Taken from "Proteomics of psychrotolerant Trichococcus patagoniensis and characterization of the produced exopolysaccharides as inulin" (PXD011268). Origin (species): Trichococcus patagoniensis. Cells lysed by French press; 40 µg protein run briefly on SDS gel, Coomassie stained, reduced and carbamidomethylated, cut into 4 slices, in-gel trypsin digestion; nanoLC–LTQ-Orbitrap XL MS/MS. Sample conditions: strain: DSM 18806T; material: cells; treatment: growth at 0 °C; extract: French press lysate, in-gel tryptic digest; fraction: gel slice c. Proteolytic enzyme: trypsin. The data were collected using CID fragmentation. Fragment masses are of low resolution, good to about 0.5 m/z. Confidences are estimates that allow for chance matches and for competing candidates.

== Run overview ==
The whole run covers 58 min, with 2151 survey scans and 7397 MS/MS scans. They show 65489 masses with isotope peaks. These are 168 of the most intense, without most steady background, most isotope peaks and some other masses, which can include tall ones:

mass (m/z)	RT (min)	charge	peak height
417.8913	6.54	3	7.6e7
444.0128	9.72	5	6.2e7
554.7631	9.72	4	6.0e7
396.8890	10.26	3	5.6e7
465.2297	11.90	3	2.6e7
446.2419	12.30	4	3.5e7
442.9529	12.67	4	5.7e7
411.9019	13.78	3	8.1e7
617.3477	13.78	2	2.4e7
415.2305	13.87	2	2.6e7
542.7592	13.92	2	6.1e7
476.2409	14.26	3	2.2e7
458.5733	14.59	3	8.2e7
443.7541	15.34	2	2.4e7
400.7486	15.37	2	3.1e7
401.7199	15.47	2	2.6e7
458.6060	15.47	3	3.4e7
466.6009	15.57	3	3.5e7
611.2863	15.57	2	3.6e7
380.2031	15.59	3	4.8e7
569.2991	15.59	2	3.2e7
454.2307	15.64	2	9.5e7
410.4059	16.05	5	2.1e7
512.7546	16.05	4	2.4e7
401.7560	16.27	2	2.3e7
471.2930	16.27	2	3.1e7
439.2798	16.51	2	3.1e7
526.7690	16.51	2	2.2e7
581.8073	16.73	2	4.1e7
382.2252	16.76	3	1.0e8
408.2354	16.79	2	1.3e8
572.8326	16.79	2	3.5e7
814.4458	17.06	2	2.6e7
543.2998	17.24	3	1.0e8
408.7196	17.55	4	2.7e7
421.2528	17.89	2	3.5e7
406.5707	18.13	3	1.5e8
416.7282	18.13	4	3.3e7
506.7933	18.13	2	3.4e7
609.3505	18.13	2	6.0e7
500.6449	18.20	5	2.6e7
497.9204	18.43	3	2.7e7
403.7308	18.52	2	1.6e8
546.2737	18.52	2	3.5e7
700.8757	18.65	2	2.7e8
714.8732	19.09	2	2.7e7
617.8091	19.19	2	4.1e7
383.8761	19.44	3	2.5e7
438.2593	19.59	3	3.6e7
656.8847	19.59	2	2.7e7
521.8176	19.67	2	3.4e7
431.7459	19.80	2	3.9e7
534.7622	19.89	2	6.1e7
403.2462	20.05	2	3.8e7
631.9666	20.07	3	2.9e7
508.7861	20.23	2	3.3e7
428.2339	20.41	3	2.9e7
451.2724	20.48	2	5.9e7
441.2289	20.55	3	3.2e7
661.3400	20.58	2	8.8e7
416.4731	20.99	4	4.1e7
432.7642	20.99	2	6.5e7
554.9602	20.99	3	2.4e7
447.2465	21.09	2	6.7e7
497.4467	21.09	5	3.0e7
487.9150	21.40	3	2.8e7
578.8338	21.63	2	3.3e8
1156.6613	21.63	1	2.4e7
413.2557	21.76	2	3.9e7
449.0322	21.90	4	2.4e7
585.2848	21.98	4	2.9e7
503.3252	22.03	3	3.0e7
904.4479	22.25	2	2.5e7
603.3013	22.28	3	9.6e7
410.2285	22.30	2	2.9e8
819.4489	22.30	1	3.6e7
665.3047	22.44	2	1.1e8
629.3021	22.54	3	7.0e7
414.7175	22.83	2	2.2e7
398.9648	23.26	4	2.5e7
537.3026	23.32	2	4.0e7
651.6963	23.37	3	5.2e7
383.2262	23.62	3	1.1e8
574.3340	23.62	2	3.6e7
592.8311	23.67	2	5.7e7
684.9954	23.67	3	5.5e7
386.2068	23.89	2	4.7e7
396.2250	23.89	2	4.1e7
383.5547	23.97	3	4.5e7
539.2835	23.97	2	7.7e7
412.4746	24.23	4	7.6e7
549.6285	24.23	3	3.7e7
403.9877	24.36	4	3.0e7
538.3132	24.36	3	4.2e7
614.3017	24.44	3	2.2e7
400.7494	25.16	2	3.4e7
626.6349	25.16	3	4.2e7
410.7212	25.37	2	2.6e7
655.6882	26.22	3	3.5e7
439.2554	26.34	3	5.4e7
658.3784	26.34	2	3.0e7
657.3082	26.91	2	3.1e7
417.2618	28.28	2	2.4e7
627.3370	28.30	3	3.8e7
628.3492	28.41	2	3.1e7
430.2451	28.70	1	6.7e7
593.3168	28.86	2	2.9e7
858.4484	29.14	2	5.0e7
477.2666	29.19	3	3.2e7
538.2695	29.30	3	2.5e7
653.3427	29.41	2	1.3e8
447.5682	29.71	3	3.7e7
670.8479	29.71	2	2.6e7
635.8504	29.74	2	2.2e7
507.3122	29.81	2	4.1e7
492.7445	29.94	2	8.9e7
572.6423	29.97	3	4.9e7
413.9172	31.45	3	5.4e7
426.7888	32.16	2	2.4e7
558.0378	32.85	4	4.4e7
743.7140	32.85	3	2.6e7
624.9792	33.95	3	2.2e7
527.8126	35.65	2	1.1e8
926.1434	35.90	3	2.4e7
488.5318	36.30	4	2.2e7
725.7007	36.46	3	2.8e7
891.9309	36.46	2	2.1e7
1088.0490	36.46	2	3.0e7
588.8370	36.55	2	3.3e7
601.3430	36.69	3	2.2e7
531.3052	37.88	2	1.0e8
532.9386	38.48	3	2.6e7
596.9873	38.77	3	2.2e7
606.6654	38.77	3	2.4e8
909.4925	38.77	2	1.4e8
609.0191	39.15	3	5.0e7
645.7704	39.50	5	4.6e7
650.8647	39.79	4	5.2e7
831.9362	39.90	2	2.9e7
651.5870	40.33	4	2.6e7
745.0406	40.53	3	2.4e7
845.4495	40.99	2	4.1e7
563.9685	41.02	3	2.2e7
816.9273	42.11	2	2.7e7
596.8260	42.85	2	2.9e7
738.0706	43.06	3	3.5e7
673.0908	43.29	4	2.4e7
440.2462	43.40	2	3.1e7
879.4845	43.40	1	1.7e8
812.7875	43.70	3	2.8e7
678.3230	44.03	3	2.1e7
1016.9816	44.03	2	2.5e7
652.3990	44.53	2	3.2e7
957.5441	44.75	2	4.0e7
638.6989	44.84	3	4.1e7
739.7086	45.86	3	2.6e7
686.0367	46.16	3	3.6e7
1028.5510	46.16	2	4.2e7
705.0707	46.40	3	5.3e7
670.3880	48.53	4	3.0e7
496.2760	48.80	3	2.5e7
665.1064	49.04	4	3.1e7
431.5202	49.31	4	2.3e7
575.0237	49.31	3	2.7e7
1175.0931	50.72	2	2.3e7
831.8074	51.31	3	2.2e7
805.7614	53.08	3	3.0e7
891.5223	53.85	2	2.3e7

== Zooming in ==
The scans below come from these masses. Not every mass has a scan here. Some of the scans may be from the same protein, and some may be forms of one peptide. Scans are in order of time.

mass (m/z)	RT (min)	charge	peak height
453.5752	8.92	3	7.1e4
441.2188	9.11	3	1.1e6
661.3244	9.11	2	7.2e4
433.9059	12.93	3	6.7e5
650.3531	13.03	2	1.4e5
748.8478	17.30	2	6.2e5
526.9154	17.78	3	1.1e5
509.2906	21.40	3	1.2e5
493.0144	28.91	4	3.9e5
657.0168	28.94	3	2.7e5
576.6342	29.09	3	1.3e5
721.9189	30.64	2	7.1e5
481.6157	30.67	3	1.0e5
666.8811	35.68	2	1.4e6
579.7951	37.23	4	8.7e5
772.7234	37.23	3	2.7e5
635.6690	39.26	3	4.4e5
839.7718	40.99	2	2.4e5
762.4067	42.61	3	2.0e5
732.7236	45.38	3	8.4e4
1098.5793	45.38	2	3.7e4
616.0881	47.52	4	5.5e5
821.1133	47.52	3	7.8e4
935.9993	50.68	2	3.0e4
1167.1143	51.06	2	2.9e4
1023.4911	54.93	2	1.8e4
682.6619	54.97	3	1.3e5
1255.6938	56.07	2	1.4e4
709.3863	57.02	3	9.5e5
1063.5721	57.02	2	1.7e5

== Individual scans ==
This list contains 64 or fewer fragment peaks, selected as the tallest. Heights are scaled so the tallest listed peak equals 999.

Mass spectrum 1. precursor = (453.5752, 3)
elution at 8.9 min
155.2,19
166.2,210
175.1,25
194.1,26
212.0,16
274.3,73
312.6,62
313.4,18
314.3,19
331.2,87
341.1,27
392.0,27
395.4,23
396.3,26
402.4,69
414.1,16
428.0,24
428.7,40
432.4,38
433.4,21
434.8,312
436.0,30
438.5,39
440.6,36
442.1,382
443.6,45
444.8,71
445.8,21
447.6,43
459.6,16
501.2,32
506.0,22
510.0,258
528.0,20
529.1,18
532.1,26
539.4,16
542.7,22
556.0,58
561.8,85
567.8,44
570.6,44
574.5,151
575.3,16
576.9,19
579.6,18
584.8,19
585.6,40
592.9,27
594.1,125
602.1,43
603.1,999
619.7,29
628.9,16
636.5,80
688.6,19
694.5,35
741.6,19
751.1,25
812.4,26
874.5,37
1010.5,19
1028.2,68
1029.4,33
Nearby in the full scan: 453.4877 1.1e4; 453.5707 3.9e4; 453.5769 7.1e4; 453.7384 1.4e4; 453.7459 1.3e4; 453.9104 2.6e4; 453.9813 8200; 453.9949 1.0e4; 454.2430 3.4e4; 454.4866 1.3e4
Top hit: GPGETKLETDRR (confidence 0.99)
Marked peaks:
ion	m/z
y(10)^2+	603.1
b(5)	442.1
y(11)^3+	434.8
y(8)^2+	510.0
y(2)^2+	166.2
y(9)^2+	574.5
y(10)-18^2+ or y(10)-17^2+	594.1
y(2)	331.2
b(4)	341.1
b(11)^2+	592.9
b(8)	812.4
y(1)	175.1

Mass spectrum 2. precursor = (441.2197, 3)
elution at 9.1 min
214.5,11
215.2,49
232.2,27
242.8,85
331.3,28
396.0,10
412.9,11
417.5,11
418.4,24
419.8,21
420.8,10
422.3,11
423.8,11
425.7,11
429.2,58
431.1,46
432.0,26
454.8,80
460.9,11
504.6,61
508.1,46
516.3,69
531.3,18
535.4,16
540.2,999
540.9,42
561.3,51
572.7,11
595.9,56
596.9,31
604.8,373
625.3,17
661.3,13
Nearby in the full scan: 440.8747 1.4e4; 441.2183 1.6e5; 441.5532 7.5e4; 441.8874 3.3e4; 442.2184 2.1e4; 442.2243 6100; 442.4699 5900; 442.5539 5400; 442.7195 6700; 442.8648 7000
Top hit: IEAM[Oxidation]AEDKGVSR (confidence 0.99)
Marked peaks:
ion	m/z
y(10)^2+	540.2
y(11)^2+	604.8
b(2)	242.8
y(8)^2+	431.1
y(4)	418.4

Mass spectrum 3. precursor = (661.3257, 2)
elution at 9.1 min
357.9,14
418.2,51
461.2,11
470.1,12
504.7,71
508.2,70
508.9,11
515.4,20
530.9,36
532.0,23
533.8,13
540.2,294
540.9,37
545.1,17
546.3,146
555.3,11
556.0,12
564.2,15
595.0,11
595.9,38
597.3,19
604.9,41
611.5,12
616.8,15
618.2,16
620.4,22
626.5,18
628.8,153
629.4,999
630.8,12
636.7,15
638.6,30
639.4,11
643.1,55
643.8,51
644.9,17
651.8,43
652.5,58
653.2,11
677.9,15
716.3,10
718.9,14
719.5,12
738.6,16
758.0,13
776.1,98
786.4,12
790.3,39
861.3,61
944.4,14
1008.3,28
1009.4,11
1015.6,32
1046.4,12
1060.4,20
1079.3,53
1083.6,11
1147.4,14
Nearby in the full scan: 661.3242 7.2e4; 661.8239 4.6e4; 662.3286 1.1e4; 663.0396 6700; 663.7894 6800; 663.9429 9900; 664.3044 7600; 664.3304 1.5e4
The same neutral mass as scan 2, in a different charge state and at about the same time. Recurring here: that scan's y(4), y(10)^2+ and y(11)^2+.
Top hit: IEAM[Oxidation]AEDKGVSR (confidence 0.99)
Marked peaks:
ion	m/z
y(10)^2+	540.2
y(5)	546.3
b(7)	776.1
y(9)^2+	504.7
y(8)	861.3
y(10)	1079.3
y(4)	418.2
y(11)^2+	604.9
y(7)	790.3
y(9)	1008.3
b(10)	1060.4
y(9) iso1	1009.4

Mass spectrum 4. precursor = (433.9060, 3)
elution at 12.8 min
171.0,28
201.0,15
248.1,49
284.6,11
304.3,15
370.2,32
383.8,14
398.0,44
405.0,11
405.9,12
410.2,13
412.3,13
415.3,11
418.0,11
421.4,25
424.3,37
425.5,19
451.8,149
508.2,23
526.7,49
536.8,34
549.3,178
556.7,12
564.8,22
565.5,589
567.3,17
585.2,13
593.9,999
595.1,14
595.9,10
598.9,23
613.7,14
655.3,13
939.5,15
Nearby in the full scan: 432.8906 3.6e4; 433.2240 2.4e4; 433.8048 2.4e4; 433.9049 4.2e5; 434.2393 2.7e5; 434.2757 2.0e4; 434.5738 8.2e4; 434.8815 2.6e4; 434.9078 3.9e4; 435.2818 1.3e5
Top hit: LGGGIGTRGPGETK (confidence 0.99)
Marked peaks:
ion	m/z
y(13)^2+	593.9
y(12)^2+	565.5
y(9)^2+	451.8
y(2)	248.1
b(12)^2+	526.7
b(5)	398.0
y(11)^2+	536.8
a(5)	370.2
b(2)	171.0
y(10)^2+	508.2

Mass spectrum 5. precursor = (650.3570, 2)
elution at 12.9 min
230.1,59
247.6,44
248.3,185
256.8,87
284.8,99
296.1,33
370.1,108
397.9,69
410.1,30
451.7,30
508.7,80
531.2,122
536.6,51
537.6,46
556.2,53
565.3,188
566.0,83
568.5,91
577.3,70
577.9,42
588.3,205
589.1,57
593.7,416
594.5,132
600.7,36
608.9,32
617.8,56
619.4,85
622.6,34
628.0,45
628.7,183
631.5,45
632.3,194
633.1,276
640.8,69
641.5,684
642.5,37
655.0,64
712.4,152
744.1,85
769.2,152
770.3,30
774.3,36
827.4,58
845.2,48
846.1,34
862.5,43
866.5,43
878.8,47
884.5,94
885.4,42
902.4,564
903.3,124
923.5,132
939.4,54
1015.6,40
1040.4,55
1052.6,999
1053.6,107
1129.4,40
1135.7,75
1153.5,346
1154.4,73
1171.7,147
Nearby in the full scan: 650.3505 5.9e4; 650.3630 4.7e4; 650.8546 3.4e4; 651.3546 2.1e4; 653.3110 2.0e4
Same neutral mass as scan 4, at another charge and at about the same time. Recurring here: that scan's y(2), y(9)^2+, y(12)^2+ and y(13)^2+.
Top hit: LGGGIGTRGPGETK (confidence 0.99)
Marked peaks:
ion	m/z
b(12)	1052.6
parent-18^2+	641.5
y(9)	902.4
y(13)^2+	593.7
b(13)	1153.5
y(6)	588.3
y(12)^2+	565.3
y(2)	248.3
b(9)	769.2
b(8)	712.4
b(11)	923.5
y(9) iso1	903.3
y(5)	531.2
a(5)	370.1
b(12) iso1	1053.6
y(9)-18	884.5
y(7)	744.1
y(10)^2+	508.7
b(13)-18	1135.7
b(13) iso1	1154.4
y(2)-18	230.1
y(8)-18	827.4
y(6) iso1	589.1
b(7)	556.2
b(10)	866.5
y(10)	1015.6
b(9) iso1	770.3
y(9)^2+	451.7

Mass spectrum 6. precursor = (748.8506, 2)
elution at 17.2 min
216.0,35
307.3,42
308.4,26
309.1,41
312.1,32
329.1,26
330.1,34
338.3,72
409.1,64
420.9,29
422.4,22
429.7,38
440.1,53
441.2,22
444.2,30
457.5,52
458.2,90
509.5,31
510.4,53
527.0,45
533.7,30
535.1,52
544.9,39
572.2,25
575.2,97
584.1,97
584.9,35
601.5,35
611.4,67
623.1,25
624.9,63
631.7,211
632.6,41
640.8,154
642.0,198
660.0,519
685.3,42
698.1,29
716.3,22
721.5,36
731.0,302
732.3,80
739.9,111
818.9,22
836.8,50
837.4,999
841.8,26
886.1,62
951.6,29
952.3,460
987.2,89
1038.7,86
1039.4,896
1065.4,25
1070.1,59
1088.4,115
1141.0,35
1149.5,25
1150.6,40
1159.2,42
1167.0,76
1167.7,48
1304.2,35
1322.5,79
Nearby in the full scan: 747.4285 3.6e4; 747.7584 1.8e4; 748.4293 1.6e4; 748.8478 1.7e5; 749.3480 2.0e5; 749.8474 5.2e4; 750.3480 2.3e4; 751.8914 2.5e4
Top hit: TDLQSDPETTAYR (confidence 0.99)
Marked peaks:
ion	m/z
y(7)	837.4
y(9)	1039.4
b(6)	660.0
y(8)	952.3
y(11)-18^2+	631.7
b(6)-18	642.0
y(11)^2+	640.8
b(10)	1088.4
parent-18^2+	739.9
y(10)^2+	584.1
y(10)-18^2+	575.2
b(4)	458.2
b(9)	987.2
b(12)	1322.5
y(2)	338.3
y(5)	611.4
y(3)	409.1
b(8)	886.1
y(4)	510.4
b(4)-18	440.1
b(5)-18	527.0
b(11)	1159.2
b(3)	330.1
b(3)-18	312.1
y(10)-18	1149.5

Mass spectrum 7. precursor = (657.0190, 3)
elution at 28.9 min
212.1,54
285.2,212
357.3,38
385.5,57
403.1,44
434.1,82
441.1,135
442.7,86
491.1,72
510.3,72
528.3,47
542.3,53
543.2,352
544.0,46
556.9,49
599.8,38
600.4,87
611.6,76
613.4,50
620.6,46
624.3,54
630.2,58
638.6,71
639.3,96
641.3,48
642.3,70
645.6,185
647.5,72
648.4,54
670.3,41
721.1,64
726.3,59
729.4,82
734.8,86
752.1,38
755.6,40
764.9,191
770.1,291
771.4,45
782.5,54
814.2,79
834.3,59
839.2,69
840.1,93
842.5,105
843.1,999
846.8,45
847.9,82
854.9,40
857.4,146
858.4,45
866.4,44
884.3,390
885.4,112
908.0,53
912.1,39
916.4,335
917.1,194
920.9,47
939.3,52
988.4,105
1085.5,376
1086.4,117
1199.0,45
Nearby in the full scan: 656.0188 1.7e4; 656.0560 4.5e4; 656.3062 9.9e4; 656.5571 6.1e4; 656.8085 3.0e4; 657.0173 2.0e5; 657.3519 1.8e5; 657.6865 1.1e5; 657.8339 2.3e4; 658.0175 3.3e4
Top hit: HFGVSNQNPMQVELLKK (confidence 0.99)
Marked peaks:
ion	m/z
y(15)^2+	843.1
b(8)	884.3
y(9)	1085.5
y(9)^2+	543.2
y(16)^2+	916.4
b(7)	770.1
b(2)	285.2
y(13)^2+	764.9
y(7)	857.4
b(4)	441.1
y(9) iso1	1086.4
b(8) iso1	885.4
y(8)	988.4
y(10)^2+	600.4
b(13)^2+	734.8
b(8)^2+	442.7
b(8)-17^2+ or b(8)-18^2+	434.1
y(6)	729.4
b(15)^2+	847.9
y(14)^2+	814.2
b(9)^2+	491.1
b(6)	642.3
y(5)	630.2
b(7)^2+	385.5
b(5)	528.3
b(11)^2+	620.6
y(7) iso1	858.4
b(12)^2+	670.3

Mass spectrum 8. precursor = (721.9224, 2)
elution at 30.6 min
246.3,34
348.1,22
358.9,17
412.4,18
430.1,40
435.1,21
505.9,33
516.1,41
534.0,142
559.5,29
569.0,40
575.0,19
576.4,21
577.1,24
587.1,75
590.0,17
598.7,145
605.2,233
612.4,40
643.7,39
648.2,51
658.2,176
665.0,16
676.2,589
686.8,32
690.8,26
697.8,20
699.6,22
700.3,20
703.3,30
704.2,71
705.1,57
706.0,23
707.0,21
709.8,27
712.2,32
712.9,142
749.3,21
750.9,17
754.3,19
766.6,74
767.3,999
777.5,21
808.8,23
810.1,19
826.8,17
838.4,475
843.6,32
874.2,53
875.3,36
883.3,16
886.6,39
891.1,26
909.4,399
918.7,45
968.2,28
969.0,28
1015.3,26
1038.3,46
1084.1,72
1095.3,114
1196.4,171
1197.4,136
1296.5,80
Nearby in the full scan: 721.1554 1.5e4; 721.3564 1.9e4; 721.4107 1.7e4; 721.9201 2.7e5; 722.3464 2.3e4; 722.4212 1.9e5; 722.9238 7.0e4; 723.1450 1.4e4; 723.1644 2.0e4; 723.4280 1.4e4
Top hit: FVTGEAAPTPLIVK (confidence 0.99)
Marked peaks:
ion	m/z
y(7)	767.3
b(7)	676.2
y(8)	838.4
y(9)	909.4
b(6)	605.2
b(7)-18	658.2
y(12)	1196.4
y(12)^2+	598.7
parent-18^2+	712.9
b(5)	534.0
y(11)	1095.3
b(13)	1296.5
b(6)-18	587.1
b(9)	874.2
y(10)	1038.3
b(5)-18	516.1
y(5)	569.0
b(9) iso1	875.3
a(5)	505.9
a(6)	577.1
b(3)	348.1
y(7)-18	749.3

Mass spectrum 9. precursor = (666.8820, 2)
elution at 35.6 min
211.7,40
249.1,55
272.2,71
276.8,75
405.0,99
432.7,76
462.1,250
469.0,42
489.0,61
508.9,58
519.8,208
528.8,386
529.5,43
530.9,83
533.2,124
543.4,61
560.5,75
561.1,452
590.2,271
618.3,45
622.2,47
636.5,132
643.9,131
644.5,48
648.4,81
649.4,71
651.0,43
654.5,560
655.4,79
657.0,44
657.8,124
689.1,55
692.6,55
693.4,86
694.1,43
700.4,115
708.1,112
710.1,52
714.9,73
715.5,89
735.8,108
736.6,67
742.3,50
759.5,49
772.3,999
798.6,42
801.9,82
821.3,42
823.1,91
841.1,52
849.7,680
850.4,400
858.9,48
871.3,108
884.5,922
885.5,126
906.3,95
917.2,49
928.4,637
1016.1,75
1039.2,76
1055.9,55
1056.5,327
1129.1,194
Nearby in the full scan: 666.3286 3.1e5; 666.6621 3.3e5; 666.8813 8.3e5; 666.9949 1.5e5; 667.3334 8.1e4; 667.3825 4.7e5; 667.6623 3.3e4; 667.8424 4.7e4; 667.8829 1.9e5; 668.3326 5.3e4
Top hit: YIQGVGAIDVLGK (confidence 0.99)
Marked peaks:
ion	m/z
y(8)	772.3
y(10)	928.4
b(5)	561.1
y(11)^2+	528.8
y(11)	1056.5
a(6)	590.2
b(4)	462.1
y(11)-18^2+	519.8
a(5)	533.2
parent-18^2+	657.8
y(9)	871.3
b(3)	405.0
b(2)	276.8
b(7)	689.1
b(9)	917.2

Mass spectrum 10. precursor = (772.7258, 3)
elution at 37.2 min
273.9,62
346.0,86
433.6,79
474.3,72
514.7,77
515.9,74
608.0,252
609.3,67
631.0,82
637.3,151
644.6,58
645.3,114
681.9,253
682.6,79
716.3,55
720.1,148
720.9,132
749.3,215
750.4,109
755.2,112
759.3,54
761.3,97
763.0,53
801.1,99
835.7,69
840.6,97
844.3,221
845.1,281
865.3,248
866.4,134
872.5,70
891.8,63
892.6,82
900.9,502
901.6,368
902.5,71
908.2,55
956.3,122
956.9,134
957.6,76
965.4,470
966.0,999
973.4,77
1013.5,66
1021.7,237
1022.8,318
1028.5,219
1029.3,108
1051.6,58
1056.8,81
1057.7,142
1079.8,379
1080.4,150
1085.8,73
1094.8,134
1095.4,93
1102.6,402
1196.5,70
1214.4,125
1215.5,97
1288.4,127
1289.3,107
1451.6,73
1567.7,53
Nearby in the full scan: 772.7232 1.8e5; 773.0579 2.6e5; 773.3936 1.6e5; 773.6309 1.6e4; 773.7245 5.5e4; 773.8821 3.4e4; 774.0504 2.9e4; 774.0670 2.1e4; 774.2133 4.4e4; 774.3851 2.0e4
Top hit: ASDIELSRTEWYDLYKAAGK (confidence 0.99)
Marked peaks:
ion	m/z
y(15)^2+	900.9
y(16)^2+	965.4
b(10)	1102.6
y(18)^2+	1079.8
y(17)^3+	681.9
y(10)^2+	608.0
y(8)	865.3
b(17)^2+ or y(17)^2+	1021.7
y(14)^2+ or a(8)	844.3
y(9)	1028.5
y(19)^3+	749.3
y(6)	637.3
y(18)^3+	720.1
y(8) iso1	866.4
b(11)	1288.4
y(10)	1214.4
b(9)-17 or y(16)-18^2+	956.3
b(11)^2+	645.3
y(9) iso1	1029.3
b(11) iso1	1289.3
y(13)^2+	801.1
y(10) iso1	1215.5
b(14)^2+	840.6
y(4)	346.0
b(18)^2+	1056.8
b(9)	973.4
y(9)^2+	514.7
b(12)	1451.6
y(5)	474.3
y(10)-18	1196.5
b(8)	872.5
y(15)-18^2+	891.8
b(3)	273.9
b(7)	716.3

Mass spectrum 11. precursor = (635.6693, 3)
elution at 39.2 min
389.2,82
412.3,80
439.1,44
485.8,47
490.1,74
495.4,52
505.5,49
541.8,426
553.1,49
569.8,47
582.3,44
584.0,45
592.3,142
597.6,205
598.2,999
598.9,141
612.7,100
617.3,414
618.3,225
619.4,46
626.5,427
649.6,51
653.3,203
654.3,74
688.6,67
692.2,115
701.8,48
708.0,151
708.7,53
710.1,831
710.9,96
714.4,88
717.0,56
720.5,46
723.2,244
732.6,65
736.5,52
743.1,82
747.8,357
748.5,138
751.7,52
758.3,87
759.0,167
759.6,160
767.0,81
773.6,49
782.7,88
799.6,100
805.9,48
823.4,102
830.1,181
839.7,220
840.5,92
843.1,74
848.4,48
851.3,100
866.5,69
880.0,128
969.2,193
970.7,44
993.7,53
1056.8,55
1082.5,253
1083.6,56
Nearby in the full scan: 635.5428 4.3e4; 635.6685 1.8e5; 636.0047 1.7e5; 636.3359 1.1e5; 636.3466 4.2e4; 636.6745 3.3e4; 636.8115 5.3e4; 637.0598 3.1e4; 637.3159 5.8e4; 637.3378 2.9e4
Top hit: HASEVFQIGLIGYTNAGK (confidence 0.99)
Marked peaks:
ion	m/z
b(11)^2+	598.2
y(7)	710.1
b(12)^2+	626.5
b(10)^2+	541.8
b(10)	1082.5
y(6)	653.3
b(14)^2+	759.0
b(17)^2+	880.0
y(7)-18	692.2
y(8)	823.4
b(16)^2+	851.3
y(7) iso1	710.9
y(4)	389.2
y(8)^2+	412.3
y(6) iso1	654.3
y(5)	490.1
b(10) iso1	1083.6

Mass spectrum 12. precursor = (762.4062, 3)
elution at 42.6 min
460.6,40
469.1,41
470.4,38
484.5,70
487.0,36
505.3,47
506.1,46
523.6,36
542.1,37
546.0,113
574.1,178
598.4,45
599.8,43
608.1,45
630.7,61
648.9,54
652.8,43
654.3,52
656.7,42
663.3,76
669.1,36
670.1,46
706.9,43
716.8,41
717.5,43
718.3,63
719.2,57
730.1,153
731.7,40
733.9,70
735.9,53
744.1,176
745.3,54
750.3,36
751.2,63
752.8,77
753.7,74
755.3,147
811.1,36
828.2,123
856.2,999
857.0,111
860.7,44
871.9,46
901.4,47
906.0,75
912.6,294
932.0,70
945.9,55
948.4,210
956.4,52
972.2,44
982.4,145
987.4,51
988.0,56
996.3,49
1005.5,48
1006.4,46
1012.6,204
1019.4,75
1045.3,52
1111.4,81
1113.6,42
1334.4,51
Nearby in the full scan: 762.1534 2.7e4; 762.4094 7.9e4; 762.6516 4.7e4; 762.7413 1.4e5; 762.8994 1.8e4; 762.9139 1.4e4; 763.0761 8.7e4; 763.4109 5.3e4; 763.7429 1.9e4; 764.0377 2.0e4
Top hit: FLEAIGMPTTLEQVHLTGATR (confidence 0.99)
Marked peaks:
ion	m/z
y(16)^2+	856.2
y(17)^2+	912.6
y(18)^2+	948.4
b(5)	574.1
b(7)-18	744.1
y(7)	755.3
y(9)	982.4
y(15)^2+	828.2
y(10)	1111.4
y(12)^2+	663.3
b(19)^2+	1005.5

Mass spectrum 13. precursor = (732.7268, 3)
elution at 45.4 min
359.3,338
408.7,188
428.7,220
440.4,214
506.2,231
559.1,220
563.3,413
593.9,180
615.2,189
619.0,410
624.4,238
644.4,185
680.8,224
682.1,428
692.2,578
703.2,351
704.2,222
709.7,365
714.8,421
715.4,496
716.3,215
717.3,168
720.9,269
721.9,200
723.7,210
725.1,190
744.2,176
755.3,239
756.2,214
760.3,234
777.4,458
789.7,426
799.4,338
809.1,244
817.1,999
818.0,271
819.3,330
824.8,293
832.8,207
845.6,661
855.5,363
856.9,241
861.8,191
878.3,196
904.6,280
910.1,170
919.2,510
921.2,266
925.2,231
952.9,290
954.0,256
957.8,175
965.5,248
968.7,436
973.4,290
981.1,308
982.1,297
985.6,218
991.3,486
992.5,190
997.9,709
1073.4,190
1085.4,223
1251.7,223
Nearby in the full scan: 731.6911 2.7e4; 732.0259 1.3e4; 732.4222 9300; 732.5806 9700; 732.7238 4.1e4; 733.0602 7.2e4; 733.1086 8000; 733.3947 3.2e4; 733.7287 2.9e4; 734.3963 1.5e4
Top hit: LTIGYAPQQISSFNIGFPSR (confidence 0.90)
Marked peaks:
ion	m/z
y(18)^2+	991.3
y(14)^2+	789.7
y(5)	563.3
y(3)	359.3
y(15)^2+	824.8
y(4)	506.2
b(10)	1085.4

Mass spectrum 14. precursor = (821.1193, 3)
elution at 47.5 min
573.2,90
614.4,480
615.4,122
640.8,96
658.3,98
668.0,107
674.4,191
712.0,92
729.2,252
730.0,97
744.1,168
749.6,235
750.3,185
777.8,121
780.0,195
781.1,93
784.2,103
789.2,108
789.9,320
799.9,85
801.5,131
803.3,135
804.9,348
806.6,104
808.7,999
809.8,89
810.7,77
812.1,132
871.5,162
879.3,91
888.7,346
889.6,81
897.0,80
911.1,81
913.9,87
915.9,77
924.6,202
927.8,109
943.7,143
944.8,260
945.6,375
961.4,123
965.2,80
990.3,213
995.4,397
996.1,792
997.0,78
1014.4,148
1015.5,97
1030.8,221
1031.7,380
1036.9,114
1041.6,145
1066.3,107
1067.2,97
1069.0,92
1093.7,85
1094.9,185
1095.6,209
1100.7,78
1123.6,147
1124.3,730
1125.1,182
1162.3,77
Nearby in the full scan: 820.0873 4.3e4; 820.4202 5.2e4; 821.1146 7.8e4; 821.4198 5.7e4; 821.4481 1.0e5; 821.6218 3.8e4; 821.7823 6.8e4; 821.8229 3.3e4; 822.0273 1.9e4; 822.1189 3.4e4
Top hit: LTDAATLEEDKLFATLDPLTRK (confidence 0.99)
Marked peaks:
ion	m/z
y(20)^2+	1124.3
y(5)	614.4
y(17)^2+	995.4
y(15)^2+	888.7
y(6)	729.2
b(17)^2+	924.6
y(9)	1014.4
y(8)	943.7
y(5) iso1	615.4
y(9) iso1	1015.5
b(6)	573.2

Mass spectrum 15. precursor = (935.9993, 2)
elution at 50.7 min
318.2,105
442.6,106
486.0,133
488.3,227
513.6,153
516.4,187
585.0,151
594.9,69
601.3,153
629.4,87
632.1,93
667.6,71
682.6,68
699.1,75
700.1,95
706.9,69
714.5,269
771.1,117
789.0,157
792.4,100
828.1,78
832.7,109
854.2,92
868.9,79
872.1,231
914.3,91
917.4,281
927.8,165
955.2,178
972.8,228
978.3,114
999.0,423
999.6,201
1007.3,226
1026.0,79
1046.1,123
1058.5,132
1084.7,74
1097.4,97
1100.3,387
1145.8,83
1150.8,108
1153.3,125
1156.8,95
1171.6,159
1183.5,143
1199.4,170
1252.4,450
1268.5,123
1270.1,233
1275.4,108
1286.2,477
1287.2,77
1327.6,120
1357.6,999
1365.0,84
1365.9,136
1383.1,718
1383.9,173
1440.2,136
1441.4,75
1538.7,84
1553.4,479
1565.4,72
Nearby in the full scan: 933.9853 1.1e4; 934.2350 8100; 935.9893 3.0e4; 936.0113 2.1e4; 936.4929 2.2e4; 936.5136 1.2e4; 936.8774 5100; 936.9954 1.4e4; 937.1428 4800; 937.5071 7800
Top hit: LADDVADATADVIIGLGGGK (confidence 0.99)
Marked peaks:
ion	m/z
y(15)	1357.6
b(13)-18	1252.4
y(12)	1100.3
y(8)	714.5
b(9)	872.1
y(6)	488.3
y(11)	999.6
y(13)	1171.6
y(7)	601.3
b(6)	585.0
a(5)	486.0
b(11)	1058.5
y(14)-18	1268.5
b(8)	771.1
y(4)	318.2
b(7)	700.1
b(9)-18	854.2

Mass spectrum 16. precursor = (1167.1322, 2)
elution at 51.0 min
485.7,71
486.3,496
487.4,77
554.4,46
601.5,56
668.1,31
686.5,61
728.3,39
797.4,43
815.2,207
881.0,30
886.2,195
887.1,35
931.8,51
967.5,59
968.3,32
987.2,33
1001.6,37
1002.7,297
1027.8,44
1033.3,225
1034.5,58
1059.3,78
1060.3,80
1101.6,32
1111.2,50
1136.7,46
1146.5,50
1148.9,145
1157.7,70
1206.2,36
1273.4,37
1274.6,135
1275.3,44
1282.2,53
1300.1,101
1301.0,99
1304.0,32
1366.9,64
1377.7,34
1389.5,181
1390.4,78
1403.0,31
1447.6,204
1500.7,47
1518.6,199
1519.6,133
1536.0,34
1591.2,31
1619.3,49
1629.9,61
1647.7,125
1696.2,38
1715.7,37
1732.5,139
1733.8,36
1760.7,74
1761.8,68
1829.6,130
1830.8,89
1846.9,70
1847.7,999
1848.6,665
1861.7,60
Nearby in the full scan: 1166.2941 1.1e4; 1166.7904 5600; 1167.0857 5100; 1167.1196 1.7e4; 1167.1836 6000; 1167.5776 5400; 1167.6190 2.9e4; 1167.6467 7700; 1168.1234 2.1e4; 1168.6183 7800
Against scan 14, this peptide measures about 128.09 Da lighter. Moved by the same mass, divided by the ion's charge: scan 14's y(5) to 486.3 (y(4) here), y(9) to 886.2 (y(8) here), y(20)^2+ to 1060.3 (y(19)^2+ here).
Top hit: LTDAATLEEDKLFATLDPLTR (confidence 0.90)
Marked peaks:
ion	m/z
b(17)	1847.7
b(17) iso1	1848.6
y(4)	486.3
y(18)^2+	1002.7
y(9)	1033.3
b(8) or y(7)	815.2
b(13)	1447.6
y(13) or b(14)	1518.6
y(8)	886.2
y(12)	1389.5
b(16)	1732.5
y(11)	1274.6
b(17)-18	1829.6
y(14)	1647.7
b(17)-18 iso1	1830.8
y(19)^2+	1060.3
b(10)	1059.3
y(12) iso1	1390.4
y(4) iso1	487.4
y(15)	1760.7
y(15) iso1	1761.8
y(16)	1861.7
y(9) iso1	1034.5
y(10)	1146.5
b(16)-17	1715.7
y(8) iso1	887.1
b(7)-18	668.1
y(15)^2+	881.0

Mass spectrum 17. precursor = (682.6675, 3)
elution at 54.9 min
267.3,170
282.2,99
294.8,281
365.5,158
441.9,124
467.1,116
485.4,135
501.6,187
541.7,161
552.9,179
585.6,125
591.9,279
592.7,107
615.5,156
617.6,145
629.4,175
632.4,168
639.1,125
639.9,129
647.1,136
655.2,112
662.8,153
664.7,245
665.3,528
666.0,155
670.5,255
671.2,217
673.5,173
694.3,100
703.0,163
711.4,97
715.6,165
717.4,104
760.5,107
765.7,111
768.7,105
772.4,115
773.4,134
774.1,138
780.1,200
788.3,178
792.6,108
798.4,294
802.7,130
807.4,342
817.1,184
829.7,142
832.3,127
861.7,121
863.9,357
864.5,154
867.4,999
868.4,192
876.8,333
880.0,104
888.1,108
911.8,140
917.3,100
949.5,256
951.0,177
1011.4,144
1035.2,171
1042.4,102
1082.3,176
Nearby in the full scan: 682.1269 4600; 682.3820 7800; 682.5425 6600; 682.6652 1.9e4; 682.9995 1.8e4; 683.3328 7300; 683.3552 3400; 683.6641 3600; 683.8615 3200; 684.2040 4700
Top hit: FFASGMADALATC[Carbamidomethyl]AEALATK (confidence 0.90)
Marked peaks:
ion	m/z
y(18)-18^2+	867.4
b(16)^2+	807.4
y(18)^2+	876.8
b(11)	1082.3
y(10)	1035.2
y(6)	632.4
y(7) or y(14)^2+	703.0
b(11)^2+	541.7
b(17)^2+	864.5
b(10)	1011.4
b(15)^2+	772.4
y(15)^2+	768.7

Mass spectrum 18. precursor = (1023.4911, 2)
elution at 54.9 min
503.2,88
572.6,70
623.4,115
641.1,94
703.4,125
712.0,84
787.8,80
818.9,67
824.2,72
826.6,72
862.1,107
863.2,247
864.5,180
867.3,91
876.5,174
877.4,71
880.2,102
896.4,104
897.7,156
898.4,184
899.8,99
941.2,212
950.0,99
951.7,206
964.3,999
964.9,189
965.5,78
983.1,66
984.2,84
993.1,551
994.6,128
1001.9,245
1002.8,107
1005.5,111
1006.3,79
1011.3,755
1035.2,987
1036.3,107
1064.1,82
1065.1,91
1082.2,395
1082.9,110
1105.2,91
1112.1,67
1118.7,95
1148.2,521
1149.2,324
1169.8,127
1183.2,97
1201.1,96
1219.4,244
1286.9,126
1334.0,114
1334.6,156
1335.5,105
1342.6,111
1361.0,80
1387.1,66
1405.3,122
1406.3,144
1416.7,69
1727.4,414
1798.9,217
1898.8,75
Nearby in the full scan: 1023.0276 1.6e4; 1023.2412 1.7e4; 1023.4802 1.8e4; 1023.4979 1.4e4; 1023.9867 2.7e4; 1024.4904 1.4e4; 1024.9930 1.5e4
Same neutral mass as scan 17, at another charge and at about the same time. The peaks in common include scan 17's b(10), b(11), y(10) and y(18)^2+.
Top hit: FFASGMADALATC[Carbamidomethyl]AEALATK (confidence 0.99)
Marked peaks:
ion	m/z
y(9)	964.3
y(10)	1035.2
b(10)	1011.3
y(11)	1148.2
b(17)	1727.4
b(11)	1082.2
y(11) iso1	1149.2
y(8)	863.2
y(12)	1219.4
b(9)	898.4
y(18)^2+	876.5
y(13)	1334.6
y(7) or y(14)^2+	703.4
y(14)	1405.3
y(10) iso1	1036.3
y(13) iso1	1335.5
b(9)-18	880.2
y(19)^2+	950.0
b(12)	1183.2
b(6)	641.1
y(5)	503.2
b(7)	712.0
y(19)	1898.8

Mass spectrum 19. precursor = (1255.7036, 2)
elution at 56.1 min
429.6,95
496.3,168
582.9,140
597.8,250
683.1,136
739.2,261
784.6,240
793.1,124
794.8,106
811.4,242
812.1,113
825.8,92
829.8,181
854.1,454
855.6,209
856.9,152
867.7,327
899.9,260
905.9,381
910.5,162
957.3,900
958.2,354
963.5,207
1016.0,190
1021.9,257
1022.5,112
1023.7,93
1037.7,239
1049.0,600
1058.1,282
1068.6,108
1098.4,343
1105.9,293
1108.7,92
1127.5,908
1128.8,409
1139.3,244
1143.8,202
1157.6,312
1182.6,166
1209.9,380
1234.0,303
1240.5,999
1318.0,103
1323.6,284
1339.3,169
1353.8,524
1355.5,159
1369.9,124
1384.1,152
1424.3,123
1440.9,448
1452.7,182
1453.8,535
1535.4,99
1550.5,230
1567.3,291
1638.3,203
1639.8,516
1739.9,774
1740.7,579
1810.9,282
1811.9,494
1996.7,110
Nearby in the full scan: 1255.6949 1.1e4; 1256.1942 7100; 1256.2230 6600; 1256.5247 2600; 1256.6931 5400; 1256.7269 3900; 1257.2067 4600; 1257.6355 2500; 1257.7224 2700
Relative to scan 15, the neutral mass is about 639.41 Da heavier. Moved by the same mass: that scan's y(4) to 957.3 (y(10) here), y(6) to 1127.5 (y(12) here), y(7) to 1240.5 (y(13) here), y(8) to 1353.8 (y(14) here), y(12) to 1739.9 (y(18) here).
Top hit: LADDVADATADVIIGLGGGKIIDVAK (confidence 0.99)
Marked peaks:
ion	m/z
y(13)	1240.5
y(12)	1127.5
y(10)	957.3
y(18)	1739.9
y(22)^2+	1049.0
y(14)	1353.8
y(19)^2+	905.9
y(10) iso1	958.2
b(12)	1157.6
y(23)^2+	1105.9
y(19)	1810.9
b(12)-18	1139.3
y(16)^2+	784.6
y(20)^2+	963.5
y(15)	1452.7
b(5)-18	496.3
b(25)^2+	1182.6

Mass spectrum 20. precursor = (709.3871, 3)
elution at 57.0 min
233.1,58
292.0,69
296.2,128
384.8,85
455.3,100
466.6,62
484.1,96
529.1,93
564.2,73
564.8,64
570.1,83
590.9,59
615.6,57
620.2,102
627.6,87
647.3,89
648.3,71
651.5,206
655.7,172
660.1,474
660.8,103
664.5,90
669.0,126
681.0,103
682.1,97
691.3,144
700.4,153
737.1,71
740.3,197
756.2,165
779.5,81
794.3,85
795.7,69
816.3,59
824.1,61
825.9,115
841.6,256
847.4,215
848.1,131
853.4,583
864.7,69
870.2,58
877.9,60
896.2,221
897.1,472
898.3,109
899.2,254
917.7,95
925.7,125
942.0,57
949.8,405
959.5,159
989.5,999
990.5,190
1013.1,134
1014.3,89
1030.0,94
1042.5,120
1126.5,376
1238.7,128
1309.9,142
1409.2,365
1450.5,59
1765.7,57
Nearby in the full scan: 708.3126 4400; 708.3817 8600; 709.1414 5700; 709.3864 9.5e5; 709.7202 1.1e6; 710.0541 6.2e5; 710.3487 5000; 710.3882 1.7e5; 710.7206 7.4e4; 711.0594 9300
Top hit: NITAEQVADAILAVDGLVGKE (confidence 0.90)
Marked peaks:
ion	m/z
b(18)^2+	897.1
y(19)^2+	949.8
b(11)	1126.5
y(18)^2+	899.2
b(13)^2+	655.7
b(7)	756.2
y(7)-17	700.4
b(10)	1013.1
b(17)^2+	848.1
b(12)^2+	620.2
b(5)	529.1
b(10) iso1	1014.3
b(11)^2+	564.2
y(8)	816.3

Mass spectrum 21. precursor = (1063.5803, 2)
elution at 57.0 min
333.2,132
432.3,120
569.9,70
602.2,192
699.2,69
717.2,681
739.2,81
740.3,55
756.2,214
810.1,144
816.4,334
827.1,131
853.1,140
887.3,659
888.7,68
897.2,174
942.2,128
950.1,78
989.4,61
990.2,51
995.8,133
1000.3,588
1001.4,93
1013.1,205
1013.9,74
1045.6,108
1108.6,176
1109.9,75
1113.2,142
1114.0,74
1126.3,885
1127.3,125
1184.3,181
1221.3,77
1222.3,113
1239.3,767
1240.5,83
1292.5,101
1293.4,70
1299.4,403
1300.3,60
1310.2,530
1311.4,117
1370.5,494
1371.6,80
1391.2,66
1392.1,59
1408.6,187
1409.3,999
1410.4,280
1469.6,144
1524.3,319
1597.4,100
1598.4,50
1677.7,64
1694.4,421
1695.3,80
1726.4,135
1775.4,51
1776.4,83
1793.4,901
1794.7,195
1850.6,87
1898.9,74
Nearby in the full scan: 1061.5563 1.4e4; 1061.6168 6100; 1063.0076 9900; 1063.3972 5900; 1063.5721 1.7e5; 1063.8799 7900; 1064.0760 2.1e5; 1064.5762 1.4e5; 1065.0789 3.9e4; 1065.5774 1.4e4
Same neutral mass as scan 20, in a different charge state and at about the same time. Recurring here: that scan's b(7), b(10), b(11), y(8) and y(19)^2+.
Top hit: NITAEQVADAILAVDGLVGKE (confidence 0.99)
Marked peaks:
ion	m/z
b(14)	1409.3
b(11)	1126.3
b(12)	1239.3
y(7)	717.2
y(9)	887.3
y(10)	1000.3
b(13)	1310.2
y(14)	1370.5
y(13)	1299.4
y(8)	816.4
b(14) iso1	1410.4
b(7)	756.2
b(10)	1013.1
y(6)	602.2
y(12)	1184.3
b(8)-17	810.1
y(15)	1469.6
y(11)	1113.2
b(8)	827.1
b(9)	942.2
b(11) iso1	1127.3
b(13) iso1	1311.4
b(12)-17	1222.3
b(13)-18	1292.5
y(10) iso1	1001.4
b(19)	1850.6
b(12) iso1	1240.5
b(7)-17	739.2
y(14) iso1	1371.6
y(19)^2+	950.1
b(12)-18	1221.3
b(10) iso1	1013.9
y(19)	1898.9
y(11) iso1	1114.0
y(7)-18	699.2
b(17)-17	1677.7
y(13) iso1	1300.3

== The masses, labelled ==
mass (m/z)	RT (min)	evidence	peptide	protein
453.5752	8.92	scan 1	GPGETKLETDRR	hflX
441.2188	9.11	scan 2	IEAM[Oxidation]AEDKGVSR	Putative oxidoreductase (A0A2T5IJK2)
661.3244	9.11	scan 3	IEAM[Oxidation]AEDKGVSR	Putative oxidoreductase (A0A2T5IJK2)
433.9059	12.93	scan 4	LGGGIGTRGPGETK	hflX
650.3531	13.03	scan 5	LGGGIGTRGPGETK	hflX
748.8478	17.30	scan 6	TDLQSDPETTAYR	23S rRNA (Cytosine1962-C5)-methyltransferase (A0A2T5IMC5)
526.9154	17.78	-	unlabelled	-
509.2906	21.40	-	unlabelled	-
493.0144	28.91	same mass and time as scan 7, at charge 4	HFGVSNQNPMQVELLKK	Putative oxidoreductase (A0A2T5IJK2)
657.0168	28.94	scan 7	HFGVSNQNPMQVELLKK	Putative oxidoreductase (A0A2T5IJK2)
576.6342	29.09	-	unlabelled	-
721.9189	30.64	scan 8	FVTGEAAPTPLIVK	23S rRNA (Cytosine1962-C5)-methyltransferase (A0A2T5IMC5)
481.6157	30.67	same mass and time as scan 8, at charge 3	FVTGEAAPTPLIVK	23S rRNA (Cytosine1962-C5)-methyltransferase (A0A2T5IMC5)
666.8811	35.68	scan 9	YIQGVGAIDVLGK	Glycerol dehydrogenase (A0A2T5INH3)
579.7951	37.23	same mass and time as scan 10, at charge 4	ASDIELSRTEWYDLYKAAGK	Putative oxidoreductase (A0A2T5IJK2)
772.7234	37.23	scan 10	ASDIELSRTEWYDLYKAAGK	Putative oxidoreductase (A0A2T5IJK2)
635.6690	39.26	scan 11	HASEVFQIGLIGYTNAGK	hflX
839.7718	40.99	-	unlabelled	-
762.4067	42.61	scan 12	FLEAIGMPTTLEQVHLTGATR	Glycerol dehydrogenase (A0A2T5INH3)
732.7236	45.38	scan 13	LTIGYAPQQISSFNIGFPSR	Zinc transport system ATP-binding protein (A0A2T5IPB9)
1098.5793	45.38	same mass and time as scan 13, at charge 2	LTIGYAPQQISSFNIGFPSR	Zinc transport system ATP-binding protein (A0A2T5IPB9)
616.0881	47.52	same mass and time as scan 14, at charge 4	LTDAATLEEDKLFATLDPLTRK	hflX
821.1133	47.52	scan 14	LTDAATLEEDKLFATLDPLTRK	hflX
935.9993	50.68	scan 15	LADDVADATADVIIGLGGGK	Glycerol dehydrogenase (A0A2T5INH3)
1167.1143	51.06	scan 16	LTDAATLEEDKLFATLDPLTR	hflX
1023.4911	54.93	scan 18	FFASGMADALATC[Carbamidomethyl]AEALATK	Glycerol dehydrogenase (A0A2T5INH3)
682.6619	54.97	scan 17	FFASGMADALATC[Carbamidomethyl]AEALATK	Glycerol dehydrogenase (A0A2T5INH3)
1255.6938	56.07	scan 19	LADDVADATADVIIGLGGGKIIDVAK	Glycerol dehydrogenase (A0A2T5INH3)
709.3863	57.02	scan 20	NITAEQVADAILAVDGLVGKE	Glycerol dehydrogenase (A0A2T5INH3)
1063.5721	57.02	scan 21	NITAEQVADAILAVDGLVGKE	Glycerol dehydrogenase (A0A2T5INH3)

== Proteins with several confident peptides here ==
- Scans 1, 4, 5, 11, 14 and 16: 5 peptides of GTPase HflX (hflX, A0A2T5IKH8). These scans cover residues 145-164, 192-209 and 216-237 of its 419 residues.
- Scans 2, 3, 7 and 10: 3 peptides of Putative oxidoreductase (C8U37_11191, A0A2T5IJK2). These scans cover residues 144-160, 241-252 and 285-304 of its 307 residues.
- Scans 6 and 8: 2 peptides of 23S rRNA (Cytosine1962-C5)-methyltransferase (C8U37_106115, A0A2T5IMC5). These scans cover residues 89-101 and 168-181 of its 394 residues.
- Scans 9, 12, 15, 17, 18, 19, 20 and 21: 6 peptides of Glycerol dehydrogenase (C8U37_10421, A0A2T5INH3). These scans cover residues 12-24, 75-100, 163-182, 299-319 and 342-362 of its 362 residues.